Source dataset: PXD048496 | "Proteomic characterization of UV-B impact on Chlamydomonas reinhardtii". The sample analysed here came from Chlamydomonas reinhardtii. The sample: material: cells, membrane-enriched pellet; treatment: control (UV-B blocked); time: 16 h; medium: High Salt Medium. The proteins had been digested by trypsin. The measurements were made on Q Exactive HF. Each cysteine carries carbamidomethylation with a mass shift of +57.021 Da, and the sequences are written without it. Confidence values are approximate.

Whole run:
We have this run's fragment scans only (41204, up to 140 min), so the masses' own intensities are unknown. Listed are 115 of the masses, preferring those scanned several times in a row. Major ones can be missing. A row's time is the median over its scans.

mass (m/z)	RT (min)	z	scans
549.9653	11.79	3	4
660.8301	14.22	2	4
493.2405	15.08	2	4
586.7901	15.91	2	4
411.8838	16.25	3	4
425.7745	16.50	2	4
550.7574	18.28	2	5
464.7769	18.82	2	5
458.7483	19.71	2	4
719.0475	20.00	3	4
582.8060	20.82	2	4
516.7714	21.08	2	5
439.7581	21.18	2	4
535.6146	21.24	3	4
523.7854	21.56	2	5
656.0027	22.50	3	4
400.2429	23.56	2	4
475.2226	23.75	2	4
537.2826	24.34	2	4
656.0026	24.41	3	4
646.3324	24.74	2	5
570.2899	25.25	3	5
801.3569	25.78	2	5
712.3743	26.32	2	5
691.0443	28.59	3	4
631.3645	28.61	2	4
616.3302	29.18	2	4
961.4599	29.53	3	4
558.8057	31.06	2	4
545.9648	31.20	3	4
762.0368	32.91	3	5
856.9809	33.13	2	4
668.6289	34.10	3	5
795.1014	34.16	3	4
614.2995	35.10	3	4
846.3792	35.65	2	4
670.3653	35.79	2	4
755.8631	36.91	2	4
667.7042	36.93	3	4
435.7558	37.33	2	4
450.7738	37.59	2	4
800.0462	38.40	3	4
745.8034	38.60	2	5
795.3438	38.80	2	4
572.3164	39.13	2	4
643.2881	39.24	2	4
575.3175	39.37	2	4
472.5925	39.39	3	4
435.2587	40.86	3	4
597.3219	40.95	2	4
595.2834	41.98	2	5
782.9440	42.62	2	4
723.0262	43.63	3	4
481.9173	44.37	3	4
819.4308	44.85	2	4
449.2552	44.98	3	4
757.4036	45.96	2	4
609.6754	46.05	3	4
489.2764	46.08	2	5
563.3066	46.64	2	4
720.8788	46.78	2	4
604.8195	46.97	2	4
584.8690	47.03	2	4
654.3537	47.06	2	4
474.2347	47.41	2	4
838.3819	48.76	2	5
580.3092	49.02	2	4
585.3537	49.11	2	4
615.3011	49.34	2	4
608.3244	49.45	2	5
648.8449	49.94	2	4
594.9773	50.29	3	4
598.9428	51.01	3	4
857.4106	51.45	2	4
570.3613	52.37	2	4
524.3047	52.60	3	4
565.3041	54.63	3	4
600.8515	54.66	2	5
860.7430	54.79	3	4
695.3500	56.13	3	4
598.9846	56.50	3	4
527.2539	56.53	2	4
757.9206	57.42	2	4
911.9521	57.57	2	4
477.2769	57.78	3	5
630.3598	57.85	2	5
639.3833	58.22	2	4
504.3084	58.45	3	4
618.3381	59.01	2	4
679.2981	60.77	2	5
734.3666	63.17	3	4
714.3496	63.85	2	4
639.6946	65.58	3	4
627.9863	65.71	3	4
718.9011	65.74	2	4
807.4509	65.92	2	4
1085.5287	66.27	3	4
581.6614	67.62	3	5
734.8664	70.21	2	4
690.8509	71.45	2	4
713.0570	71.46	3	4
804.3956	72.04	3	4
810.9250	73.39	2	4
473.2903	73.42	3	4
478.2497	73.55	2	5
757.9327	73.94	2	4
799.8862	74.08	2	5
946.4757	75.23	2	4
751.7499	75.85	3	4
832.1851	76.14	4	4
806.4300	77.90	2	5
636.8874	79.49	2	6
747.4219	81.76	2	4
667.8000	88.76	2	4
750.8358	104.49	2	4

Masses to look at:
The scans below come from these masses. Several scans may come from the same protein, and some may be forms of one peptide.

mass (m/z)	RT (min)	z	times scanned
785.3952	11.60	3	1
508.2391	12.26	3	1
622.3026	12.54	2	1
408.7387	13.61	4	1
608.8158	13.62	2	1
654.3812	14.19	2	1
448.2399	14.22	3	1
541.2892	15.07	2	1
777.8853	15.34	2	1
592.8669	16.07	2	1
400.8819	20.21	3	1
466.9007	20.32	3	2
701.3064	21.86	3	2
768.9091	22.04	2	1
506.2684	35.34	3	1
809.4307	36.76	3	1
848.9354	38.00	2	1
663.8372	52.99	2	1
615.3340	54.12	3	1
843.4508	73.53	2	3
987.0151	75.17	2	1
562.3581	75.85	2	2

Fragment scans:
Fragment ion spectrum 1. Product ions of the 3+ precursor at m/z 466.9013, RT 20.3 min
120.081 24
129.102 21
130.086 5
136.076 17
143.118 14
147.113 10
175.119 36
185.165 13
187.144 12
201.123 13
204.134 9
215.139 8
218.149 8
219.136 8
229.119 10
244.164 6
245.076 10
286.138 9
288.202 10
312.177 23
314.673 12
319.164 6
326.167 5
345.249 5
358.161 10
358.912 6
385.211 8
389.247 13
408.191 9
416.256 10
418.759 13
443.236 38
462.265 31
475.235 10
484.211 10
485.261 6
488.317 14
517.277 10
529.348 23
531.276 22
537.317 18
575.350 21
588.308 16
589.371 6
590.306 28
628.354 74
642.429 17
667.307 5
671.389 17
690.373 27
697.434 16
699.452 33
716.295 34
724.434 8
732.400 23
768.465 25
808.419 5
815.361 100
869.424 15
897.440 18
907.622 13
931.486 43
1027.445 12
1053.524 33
What each peak is: 175.119: y1, 312.177: y2, 716.295: y6, 815.361: y7
First choice: ILDEIVSDSDHR [90%]
Protein: Chloride channel protein (CHLRE_17g729450v5, A0A2K3CQV9)

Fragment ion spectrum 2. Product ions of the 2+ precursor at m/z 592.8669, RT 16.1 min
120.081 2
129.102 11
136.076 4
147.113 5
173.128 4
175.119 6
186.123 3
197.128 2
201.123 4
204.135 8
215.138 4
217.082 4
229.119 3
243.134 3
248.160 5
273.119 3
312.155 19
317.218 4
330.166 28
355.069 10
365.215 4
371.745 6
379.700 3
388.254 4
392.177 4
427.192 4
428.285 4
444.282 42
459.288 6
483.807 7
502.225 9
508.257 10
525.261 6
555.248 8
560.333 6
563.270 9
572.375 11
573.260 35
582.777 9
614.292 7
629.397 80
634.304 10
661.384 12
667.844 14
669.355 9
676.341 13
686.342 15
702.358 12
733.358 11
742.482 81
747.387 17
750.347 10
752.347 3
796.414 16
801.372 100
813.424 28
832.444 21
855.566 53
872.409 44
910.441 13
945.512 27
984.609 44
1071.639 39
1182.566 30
What each peak is: 129.102: y1-H2O, 147.113: y1, 173.128: a2, 186.123: internal GK, 197.128: internal PV, 201.123: b2, 215.138: internal EL-CO, 217.082: internal SE, 243.134: internal EL, 248.160: y2, 312.155: b3-H2O, 330.166: b3, 371.745: y7++, 428.285: y8++, 444.282: y4, 483.807: y9-H2O++, 572.375: y5, 629.397: y6, 742.482: y7, 855.566: y8, 984.609: y9, 1071.639: y10
First choice: LSELLGKPVTK [99%]
Protein: Phosphoglycerate kinase, chloroplastic (P41758)

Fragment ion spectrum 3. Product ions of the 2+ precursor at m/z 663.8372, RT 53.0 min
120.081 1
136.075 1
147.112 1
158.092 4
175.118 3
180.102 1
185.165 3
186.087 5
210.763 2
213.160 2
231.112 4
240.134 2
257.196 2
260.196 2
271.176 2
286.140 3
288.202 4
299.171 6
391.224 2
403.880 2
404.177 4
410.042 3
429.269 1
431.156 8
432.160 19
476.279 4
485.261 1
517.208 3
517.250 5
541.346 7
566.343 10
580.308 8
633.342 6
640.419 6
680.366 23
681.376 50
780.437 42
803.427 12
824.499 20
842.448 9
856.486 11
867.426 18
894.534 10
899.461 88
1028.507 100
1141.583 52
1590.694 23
What each peak is: 136.075: Imm-Y, 158.092: a2, 175.118: y1, 186.087: b2, 271.176: a3, 288.202: y2, 299.171: b3, 580.308: y4, 842.448: y6, 899.461: y7, 1028.507: y8, 1141.583: y9
First choice: NALEGYVYELR [99%]
Protein: Uncharacterized protein (CHLRE_16g677000v5, A0A2K3CVB0)

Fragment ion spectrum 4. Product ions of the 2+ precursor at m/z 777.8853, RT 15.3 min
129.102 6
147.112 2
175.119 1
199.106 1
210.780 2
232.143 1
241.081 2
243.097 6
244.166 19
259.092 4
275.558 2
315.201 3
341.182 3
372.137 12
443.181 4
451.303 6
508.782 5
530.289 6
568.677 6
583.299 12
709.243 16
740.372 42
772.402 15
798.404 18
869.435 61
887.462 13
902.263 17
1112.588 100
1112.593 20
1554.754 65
What each peak is: 129.102: y1-H2O, 147.112: y1, 243.097: b2, 244.166: y2, 315.201: y3, 341.182: internal PKD, 372.137: b3, 443.181: b4, 530.289: y6, 869.435: y9-H2O, 887.462: y9, 1112.593: y11, 1554.754: prec
First choice: [Acetyl]-AEEAPKDIESGAAPK [99%]
Protein: Uncharacterized protein (CHLRE_13g584200v5, A8HU96)

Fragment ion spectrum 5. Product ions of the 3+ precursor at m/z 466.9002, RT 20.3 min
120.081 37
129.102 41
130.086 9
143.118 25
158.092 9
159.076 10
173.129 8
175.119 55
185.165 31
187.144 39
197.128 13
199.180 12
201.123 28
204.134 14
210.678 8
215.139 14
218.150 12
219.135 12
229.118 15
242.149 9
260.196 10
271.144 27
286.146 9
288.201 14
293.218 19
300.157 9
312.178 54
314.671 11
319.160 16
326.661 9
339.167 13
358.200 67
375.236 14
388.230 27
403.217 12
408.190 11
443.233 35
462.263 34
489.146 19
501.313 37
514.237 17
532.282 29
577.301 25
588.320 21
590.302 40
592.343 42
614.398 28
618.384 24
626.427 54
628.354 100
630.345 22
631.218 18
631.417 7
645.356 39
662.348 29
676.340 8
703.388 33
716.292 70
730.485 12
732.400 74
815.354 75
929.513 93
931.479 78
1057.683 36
The same precursor as scan 1 and at about the same time. Shared peaks include that scan's y1, y2, y6 and y7.
What each peak is: 158.092: y1-NH3, 175.119: y1, 199.180: a2, 312.178: y2, 408.190: y7++, 514.237: y4, 716.292: y6, 815.354: y7
First choice: ILDEIVSDSDHR [90%]
Protein: Chloride channel protein (CHLRE_17g729450v5, A0A2K3CQV9)

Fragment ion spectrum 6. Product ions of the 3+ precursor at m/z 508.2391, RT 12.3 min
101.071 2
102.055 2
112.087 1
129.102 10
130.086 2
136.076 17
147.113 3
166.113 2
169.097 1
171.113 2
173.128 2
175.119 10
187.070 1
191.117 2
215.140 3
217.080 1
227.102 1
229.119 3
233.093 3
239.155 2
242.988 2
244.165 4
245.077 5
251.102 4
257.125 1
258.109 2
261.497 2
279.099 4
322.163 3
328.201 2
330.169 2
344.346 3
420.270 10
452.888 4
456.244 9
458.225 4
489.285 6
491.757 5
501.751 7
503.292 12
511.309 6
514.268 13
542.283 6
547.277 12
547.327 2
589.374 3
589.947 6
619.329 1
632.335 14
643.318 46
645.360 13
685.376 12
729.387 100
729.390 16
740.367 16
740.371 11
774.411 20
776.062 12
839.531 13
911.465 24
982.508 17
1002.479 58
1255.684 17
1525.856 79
What each peak is: 102.055: Imm-E, 112.087: Imm-R-NH3, 136.076: Imm-Y, 175.119: y1, 251.102: a2, 279.099: b2, 458.225: internal EEKA, 501.751: y9++, 503.292: y4, 632.335: y5, 729.390: y6, 1002.479: y9
First choice: YDEIDSAPEEKAR [99%]
Protein: Elongation factor Tu, chloroplastic (tufA, P17746)

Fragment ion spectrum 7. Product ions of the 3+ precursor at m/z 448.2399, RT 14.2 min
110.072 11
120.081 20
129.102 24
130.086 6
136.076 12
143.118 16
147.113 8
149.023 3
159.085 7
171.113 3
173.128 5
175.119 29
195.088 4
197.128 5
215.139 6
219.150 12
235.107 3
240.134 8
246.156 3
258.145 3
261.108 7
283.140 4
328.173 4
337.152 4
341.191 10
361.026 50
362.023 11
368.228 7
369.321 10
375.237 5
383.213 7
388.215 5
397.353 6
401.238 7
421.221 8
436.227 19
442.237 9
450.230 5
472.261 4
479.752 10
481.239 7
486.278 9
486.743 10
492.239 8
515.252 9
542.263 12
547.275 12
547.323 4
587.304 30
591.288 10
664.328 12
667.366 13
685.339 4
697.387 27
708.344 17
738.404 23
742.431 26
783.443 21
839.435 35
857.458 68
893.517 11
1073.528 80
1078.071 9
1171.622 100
What each peak is: 143.118: a2, 171.113: b2, 175.119: y1, 375.237: y3, 442.237: prec-H2O+++, 472.261: y4-NH3, 486.743: y8++, 742.431: y6, 839.435: y7-H2O, 857.458: y7, 1073.528: y9
First choice: GLVTDDRPNLSR [95%]
Protein: Uncharacterized protein (CHLRE_01g022500v5, A8HPY0)

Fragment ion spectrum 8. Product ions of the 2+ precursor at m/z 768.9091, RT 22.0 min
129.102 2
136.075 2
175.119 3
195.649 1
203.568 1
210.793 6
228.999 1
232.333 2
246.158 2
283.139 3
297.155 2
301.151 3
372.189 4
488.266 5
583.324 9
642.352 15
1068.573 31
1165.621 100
What each peak is: 175.119: y1, 283.139: b3-H2O, 297.155: internal APGA, 301.151: b3, 372.189: b4, 583.324: y12++, 642.352: y6, 1068.573: y11, 1165.621: y12
First choice: VSNAPGAANLAPIGER [90%]
Protein: SBP-type domain-containing protein (CHLRE_02g112750v5, A0A2K3E338)

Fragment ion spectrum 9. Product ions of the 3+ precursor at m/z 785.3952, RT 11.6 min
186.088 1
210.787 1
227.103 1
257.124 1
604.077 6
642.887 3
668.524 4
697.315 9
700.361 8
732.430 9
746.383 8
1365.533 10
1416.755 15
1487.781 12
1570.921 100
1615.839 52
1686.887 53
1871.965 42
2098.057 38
What each peak is: 186.088: b2, 227.103: internal PE, 257.124: b3, 700.361: y17-NH3++, 1416.755: y17, 1487.781: y18, 1615.839: y20, 1686.887: y21, 1871.965: y23, 2098.057: y25
First choice: ANAPEGQAGAAPAARPGGAPAAGGGGPR [90%]
Protein: ER membrane protein complex subunit 10 (CHLRE_14g618950v5, A0A2K3CXT6)

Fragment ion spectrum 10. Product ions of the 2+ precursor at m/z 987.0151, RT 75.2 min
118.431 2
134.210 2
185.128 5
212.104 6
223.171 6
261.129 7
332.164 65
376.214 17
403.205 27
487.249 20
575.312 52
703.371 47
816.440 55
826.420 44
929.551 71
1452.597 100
What each peak is: 185.128: b2, 332.164: b3, 376.214: y4, 487.249: y5-NH3, 575.312: y6, 703.371: y7, 929.551: y9
First choice: LAM[Oxidation]IAYM[Oxidation]AFILQAQATGK [90%]
Protein: Chlorophyll a-b binding protein, chloroplastic (LhcI-3, Q75VY8)

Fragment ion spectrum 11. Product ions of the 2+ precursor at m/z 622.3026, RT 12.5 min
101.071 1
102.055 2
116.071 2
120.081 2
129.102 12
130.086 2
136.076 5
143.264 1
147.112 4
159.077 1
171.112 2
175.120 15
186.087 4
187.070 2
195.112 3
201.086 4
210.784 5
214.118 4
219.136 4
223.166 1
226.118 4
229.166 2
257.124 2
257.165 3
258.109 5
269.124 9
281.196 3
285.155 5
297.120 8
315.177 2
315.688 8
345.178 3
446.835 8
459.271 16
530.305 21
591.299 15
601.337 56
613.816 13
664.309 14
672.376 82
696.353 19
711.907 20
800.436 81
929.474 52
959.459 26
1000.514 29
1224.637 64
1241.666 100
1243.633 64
What each peak is: 101.071: Imm-Q, 102.055: a1, 159.077: a2, 175.120: y1, 186.087: internal GGA, 187.070: b2, 201.086: internal AE, 214.118: internal AAA, 258.109: internal EQ, 285.155: internal AAAA, 297.120: b4-H2O, 459.271: y5, 530.305: y6, 601.337: y7, 672.376: y8, 800.436: y9, 929.474: y10, 1000.514: y11
First choice: EGGAEQAAAAAAAR [99%]
Protein: Uncharacterized protein (CHLRE_05g232752v5, A0A2K3DRW2)

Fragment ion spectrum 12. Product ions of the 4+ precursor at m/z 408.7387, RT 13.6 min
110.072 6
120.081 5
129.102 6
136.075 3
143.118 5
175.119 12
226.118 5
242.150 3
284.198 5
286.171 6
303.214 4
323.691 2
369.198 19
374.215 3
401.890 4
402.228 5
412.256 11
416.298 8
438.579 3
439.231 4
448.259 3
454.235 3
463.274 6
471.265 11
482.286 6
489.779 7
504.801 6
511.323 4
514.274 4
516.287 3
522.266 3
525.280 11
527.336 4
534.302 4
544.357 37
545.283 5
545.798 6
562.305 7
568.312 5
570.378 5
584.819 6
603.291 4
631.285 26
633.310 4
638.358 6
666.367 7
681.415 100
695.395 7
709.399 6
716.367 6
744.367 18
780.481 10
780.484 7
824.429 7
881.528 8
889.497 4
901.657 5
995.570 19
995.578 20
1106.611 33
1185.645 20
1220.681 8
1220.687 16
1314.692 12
What each peak is: 110.072: Imm-H, 143.118: a2, 175.119: y1, 226.118: internal QP, 242.150: internal LQ, 284.198: b3, 303.214: y2, 412.256: b4, 416.298: y3, 489.779: y8-NH3++, 527.336: y4-NH3, 544.357: y4, 666.367: y11-NH3++, 681.415: y5, 780.484: y6, 881.528: y7, 995.578: y8, 1106.611: y9-NH3, 1220.687: y10
First choice: LGLQPQNTVHQLKR [99%]
Protein: Uncharacterized protein (CHLRE_16g677000v5, A0A2K3CVB0)
Likely also present: RAPEALAAAAAGR (3+), giving 374.215: y4, 516.287: y6, 525.280: b5, 638.358: b6, 709.399: b7

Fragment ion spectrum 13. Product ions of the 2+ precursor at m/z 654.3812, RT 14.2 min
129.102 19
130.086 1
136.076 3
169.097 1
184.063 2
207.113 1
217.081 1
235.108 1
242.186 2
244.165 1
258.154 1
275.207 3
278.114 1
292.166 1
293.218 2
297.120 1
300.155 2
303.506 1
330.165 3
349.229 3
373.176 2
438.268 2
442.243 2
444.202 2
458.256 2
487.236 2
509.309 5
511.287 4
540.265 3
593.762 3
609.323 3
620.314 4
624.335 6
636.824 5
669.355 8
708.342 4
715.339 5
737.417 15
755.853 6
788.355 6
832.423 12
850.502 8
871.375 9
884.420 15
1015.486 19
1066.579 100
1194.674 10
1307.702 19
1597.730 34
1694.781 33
What each peak is: 129.102: y1-H2O, 130.086: y1-NH3, 136.076: Imm-Y, 242.186: b2, 275.207: y2, 300.155: internal LDA, 330.165: internal SEI, 438.268: y3, 458.256: b4, 509.309: y4, 624.335: y5, 737.417: y6, 850.502: y7, 1066.579: y9, 1194.674: y10
First choice: LKSEILDAYKK [99%]
Protein: Small ribosomal subunit protein uS7c (rps7, P48267)

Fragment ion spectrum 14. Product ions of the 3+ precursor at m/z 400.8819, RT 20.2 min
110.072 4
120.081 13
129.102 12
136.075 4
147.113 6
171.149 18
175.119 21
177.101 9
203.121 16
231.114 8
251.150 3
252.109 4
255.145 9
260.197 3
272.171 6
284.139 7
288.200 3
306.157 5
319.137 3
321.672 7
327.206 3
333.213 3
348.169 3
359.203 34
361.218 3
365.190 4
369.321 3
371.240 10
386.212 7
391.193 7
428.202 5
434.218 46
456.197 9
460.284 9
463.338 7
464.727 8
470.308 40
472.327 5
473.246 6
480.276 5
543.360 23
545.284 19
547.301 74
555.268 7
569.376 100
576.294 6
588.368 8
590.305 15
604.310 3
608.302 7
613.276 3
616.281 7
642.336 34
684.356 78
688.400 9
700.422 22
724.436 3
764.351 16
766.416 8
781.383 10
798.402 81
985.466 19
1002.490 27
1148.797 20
What each peak is: 110.072: Imm-H, 120.081: Imm-F, 171.149: a2, 175.119: y1, 251.150: internal HI, 252.109: internal NH, 306.157: y2, 319.137: internal GFN, 365.190: internal NHI, 391.193: y6-NH3++, 434.218: y3, 456.197: internal GFNH, 464.727: y7-NH3++, 547.301: y4, 684.356: y5, 781.383: y6-NH3, 798.402: y6, 985.466: y8-NH3, 1002.490: y8
First choice: VVGFNHIQMR [99%]
Protein: Elongation factor Tu, chloroplastic (tufA, P17746)

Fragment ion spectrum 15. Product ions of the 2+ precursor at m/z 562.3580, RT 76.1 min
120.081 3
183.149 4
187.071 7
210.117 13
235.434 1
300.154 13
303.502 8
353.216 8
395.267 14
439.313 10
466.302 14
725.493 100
What each peak is: 187.071: b2, 300.154: b3, 395.267: internal PLIA, 466.302: internal PLIAA, 725.493: y7
First choice: EGLVPLIAAIK [90%]
Protein: Carboxypeptidase (CHLRE_17g734900v5, A0A2K3CRC1)

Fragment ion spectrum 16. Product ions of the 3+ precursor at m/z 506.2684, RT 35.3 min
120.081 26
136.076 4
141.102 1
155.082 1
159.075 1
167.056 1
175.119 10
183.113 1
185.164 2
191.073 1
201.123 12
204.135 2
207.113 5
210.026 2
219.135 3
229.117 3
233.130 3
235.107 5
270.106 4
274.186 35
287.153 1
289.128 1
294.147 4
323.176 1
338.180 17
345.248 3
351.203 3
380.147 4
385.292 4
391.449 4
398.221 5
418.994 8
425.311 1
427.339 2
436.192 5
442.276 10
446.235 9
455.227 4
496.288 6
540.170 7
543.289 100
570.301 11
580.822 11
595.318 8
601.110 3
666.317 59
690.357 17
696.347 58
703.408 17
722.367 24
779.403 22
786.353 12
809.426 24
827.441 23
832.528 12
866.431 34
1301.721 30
What each peak is: 120.081: Imm-F, 155.082: internal PG, 159.075: internal SA, 175.119: y1, 270.106: internal PGD, 274.186: y2, 398.221: b3, 446.235: y4, 543.289: y5, 690.357: y6, 696.347: b7-H2O, 809.426: b8-H2O, 827.441: b8
First choice: FIHGSATLFPGDVR [90%]
Protein: SPX domain-containing protein (CHLRE_09g402775v5, A0A2K3DF66)

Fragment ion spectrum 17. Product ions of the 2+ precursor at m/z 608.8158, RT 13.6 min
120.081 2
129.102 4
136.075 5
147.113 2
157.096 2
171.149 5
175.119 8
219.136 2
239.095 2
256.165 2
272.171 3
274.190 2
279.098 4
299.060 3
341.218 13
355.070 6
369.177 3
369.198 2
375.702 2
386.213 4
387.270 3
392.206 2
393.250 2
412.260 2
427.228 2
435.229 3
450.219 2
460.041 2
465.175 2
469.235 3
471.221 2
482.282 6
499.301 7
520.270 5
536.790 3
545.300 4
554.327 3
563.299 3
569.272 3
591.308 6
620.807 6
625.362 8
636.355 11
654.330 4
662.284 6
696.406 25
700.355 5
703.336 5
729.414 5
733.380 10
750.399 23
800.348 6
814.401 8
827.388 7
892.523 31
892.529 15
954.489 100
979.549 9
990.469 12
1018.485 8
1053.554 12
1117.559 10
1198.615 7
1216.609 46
Compared with scan 14, the neutral mass is about 15.99 Da heavier. Recurring here: that scan's y1. Moved by the same mass: scan 14's y3 to 450.219, y4 to 563.299, y5 to 700.355, y6 to 814.401, y8 to 1018.485.
What each peak is: 120.081: Imm-F, 171.149: a2, 175.119: y1, 256.165: b3, 375.702: b7-NH3++, 386.213: y3-CH4SO, 450.219: y3, 499.301: y4-CH4SO, 563.299: y4, 636.355: y5-CH4SO, 654.330: b6, 700.355: y5, 750.399: b7-NH3, 814.401: y6, 954.489: y8-CH4SO, 1018.485: y8, 1053.554: y9-CH4SO, 1117.559: y9
First choice: VVGFNHIQM[Oxidation]R [99%]
Protein: Elongation factor Tu, chloroplastic (tufA, P17746)

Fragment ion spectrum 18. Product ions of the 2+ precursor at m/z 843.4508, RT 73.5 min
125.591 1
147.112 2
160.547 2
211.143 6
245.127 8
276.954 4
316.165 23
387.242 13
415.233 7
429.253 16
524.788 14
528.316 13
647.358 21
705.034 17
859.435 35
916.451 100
What each peak is: 147.112: y1, 211.143: b2, 245.127: internal PF, 316.165: internal PFA, 415.233: internal PFAV, 429.253: b4, 528.316: b5, 647.358: y6, 859.435: y8, 916.451: y9
First choice: LPFAVIEGPDGGCLIK [90%]
Protein: Uncharacterized protein (CHLRE_16g677000v5, A0A2K3CVB0)

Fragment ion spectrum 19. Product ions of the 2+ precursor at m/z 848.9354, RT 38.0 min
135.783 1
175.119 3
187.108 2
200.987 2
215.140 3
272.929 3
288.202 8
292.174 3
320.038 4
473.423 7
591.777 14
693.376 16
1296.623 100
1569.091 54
What each peak is: 175.119: y1, 187.108: b2, 215.140: internal IT, 591.777: y12-NH3++, 693.376: y7, 1296.623: y13
First choice: SVITPTGNAYSGVGFAR [90%]
Protein: Uridine kinase (CHLRE_13g573800v5, A0A2K3CZU9)

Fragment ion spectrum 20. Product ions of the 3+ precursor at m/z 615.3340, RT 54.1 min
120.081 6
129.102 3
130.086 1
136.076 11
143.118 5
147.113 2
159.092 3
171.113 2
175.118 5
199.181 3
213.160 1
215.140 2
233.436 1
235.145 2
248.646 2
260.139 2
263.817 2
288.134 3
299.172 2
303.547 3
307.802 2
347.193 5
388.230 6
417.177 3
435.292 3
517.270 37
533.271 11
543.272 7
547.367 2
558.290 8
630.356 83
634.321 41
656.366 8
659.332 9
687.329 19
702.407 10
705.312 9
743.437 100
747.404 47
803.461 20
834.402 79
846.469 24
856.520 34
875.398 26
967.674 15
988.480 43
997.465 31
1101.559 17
What each peak is: 143.118: a2, 171.113: b2, 175.118: y1, 299.172: b4, 388.230: y3, 517.270: y4, 630.356: y5, 743.437: y6, 856.520: y7, 875.398: b9, 988.480: b10, 1101.559: b11
First choice: AVGAM[Oxidation]KN[Deamidated]GELLLLENVR [95%]
Protein: a variant or close relative of Phosphoglycerate kinase, chloroplastic (P41758)

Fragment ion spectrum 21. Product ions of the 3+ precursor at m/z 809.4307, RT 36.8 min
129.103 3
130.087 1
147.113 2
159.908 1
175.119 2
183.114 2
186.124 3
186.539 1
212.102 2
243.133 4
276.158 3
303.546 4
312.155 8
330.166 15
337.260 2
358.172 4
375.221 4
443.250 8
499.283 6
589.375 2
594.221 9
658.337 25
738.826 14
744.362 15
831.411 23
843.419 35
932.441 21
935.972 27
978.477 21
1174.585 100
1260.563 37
What each peak is: 129.103: y1-H2O, 130.087: y1-NH3, 147.113: y1, 183.114: b2-H2O, 186.124: internal GK, 243.133: internal EL, 276.158: y2, 312.155: b3-H2O, 330.166: b3, 375.221: y3, 443.250: b4, 658.337: y6, 843.419: y15++, 935.972: y17++, 1260.563: y11
First choice: LSELLGKPVTKVDDCIGPEVEK [90%]
Protein: Phosphoglycerate kinase, chloroplastic (P41758)

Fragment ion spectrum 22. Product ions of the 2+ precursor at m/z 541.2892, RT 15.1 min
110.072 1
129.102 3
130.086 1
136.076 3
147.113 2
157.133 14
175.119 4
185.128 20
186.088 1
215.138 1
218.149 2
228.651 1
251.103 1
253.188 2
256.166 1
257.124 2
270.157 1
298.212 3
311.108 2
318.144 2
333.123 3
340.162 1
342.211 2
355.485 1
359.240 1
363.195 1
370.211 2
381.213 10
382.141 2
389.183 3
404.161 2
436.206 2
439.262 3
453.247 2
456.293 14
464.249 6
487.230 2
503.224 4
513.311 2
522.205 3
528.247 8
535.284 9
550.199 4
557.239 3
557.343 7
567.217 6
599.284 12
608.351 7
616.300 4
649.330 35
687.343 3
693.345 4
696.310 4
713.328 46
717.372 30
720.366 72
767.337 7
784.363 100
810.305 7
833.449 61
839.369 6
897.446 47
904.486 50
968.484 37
What each peak is: 129.102: y1-H2O, 130.086: y1-NH3, 136.076: Imm-Y, 147.113: y1, 157.133: a2, 185.128: b2, 186.088: internal AN, 218.149: y2, 256.166: internal AIA, 257.124: internal ANA, 298.212: b3, 333.123: internal NAM[Oxidation], 370.211: internal AIAN, 381.213: y3, 382.141: internal AM[Oxidation]Y, 404.161: internal ANAM[Oxidation], 464.249: y4-CH4SO, 528.247: y4, 535.284: y5-CH4SO, 599.284: y5, 649.330: y6-CH4SO, 713.328: y6, 720.366: y7-CH4SO, 767.337: y7-NH3, 784.363: y7, 833.449: y8-CH4SO, 897.446: y8, 904.486: y9-CH4SO, 968.484: y9
First choice: IAIANAM[Oxidation]YAK [99%]
Protein: Small ribosomal subunit protein uS7c (rps7, P48267)

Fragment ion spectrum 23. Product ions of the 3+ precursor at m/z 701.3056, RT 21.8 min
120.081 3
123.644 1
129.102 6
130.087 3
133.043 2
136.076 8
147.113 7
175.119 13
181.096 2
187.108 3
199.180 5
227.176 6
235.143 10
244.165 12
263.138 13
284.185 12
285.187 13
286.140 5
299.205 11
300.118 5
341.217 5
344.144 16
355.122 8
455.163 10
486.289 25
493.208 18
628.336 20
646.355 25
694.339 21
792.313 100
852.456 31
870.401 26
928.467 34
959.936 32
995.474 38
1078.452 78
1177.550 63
What each peak is: 120.081: Imm-F, 129.102: y1-H2O, 130.087: y1-NH3, 133.043: Imm-C(cam), 136.076: Imm-Y, 147.113: y1, 235.143: a2, 263.138: b2, 286.140: internal TPS, 300.118: internal PSD, 493.208: y4, 792.313: y7, 1078.452: y10
First choice: VYAFGGAPTCGQTPSDDCAK [90%]
Protein: Kelch repeat protein (CHLRE_03g192350v5, A8IWE8)

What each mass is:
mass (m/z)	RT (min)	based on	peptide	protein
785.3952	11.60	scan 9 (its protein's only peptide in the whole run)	ANAPEGQAGAAPAARPGGAPAAGGGGPR	ER membrane protein complex subunit 10 (A0A2K3CXT6) (rests on one peptide)
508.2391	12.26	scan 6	YDEIDSAPEEKAR	tufA
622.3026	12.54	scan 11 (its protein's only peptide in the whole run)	EGGAEQAAAAAAAR	Uncharacterized protein (A0A2K3DRW2) (rests on one peptide)
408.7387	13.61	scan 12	LGLQPQNTVHQLKR	Uncharacterized protein (A0A2K3CVB0)
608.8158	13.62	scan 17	VVGFNHIQM[Oxidation]R	tufA
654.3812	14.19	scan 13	LKSEILDAYKK	rps7
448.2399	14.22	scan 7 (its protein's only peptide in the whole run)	GLVTDDRPNLSR	Uncharacterized protein (A8HPY0) (rests on one peptide)
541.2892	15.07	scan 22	IAIANAM[Oxidation]YAK	rps7
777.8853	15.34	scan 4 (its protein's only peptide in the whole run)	[Acetyl]-AEEAPKDIESGAAPK	Uncharacterized protein (A8HU96) (rests on one peptide)
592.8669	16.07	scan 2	LSELLGKPVTK	Phosphoglycerate kinase, chloroplastic (P41758)
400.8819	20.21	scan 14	VVGFNHIQMR	tufA
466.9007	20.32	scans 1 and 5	ILDEIVSDSDHR	Chloride channel protein (A0A2K3CQV9)
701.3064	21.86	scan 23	VYAFGGAPTCGQTPSDDCAK	Kelch repeat protein (A8IWE8)
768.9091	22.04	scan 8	VSNAPGAANLAPIGER	SBP-type domain-containing protein (A0A2K3E338)
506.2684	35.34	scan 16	FIHGSATLFPGDVR	SPX domain-containing protein (A0A2K3DF66)
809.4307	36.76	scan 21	LSELLGKPVTKVDDCIGPEVEK	Phosphoglycerate kinase, chloroplastic (P41758)
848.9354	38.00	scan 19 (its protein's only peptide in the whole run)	SVITPTGNAYSGVGFAR	Uridine kinase (A0A2K3CZU9) (rests on one peptide)
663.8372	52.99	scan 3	NALEGYVYELR	Uncharacterized protein (A0A2K3CVB0)
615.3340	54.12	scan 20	AVGAM[Oxidation]KN[Deamidated]GELLLLENVR	a variant or close relative of Phosphoglycerate kinase, chloroplastic (P41758)
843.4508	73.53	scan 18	LPFAVIEGPDGGCLIK	Uncharacterized protein (A0A2K3CVB0)
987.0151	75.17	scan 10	LAM[Oxidation]IAYM[Oxidation]AFILQAQATGK	LhcI-3
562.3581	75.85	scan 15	EGLVPLIAAIK	Carboxypeptidase (A0A2K3CRC1)

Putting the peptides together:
- Scans 2, 20 and 21: 3 peptides of Phosphoglycerate kinase, chloroplastic (P41758) or of its close relatives.
- Scans 3, 12 and 18: 3 peptides of Uncharacterized protein (CHLRE_16g677000v5, A0A2K3CVB0). These scans cover residues 30-43, 61-76 and 563-573 of its 774 residues.
- Scans 6, 14 and 17: 2 peptides of Elongation factor Tu, chloroplastic (tufA, P17746). These scans cover residues 47-59 and 352-361 of its 418 residues.
- Scans 13 and 22: 2 peptides of Small ribosomal subunit protein uS7c (rps7, P48267). These scans cover residues 121-131 and 145-154 of its 168 residues.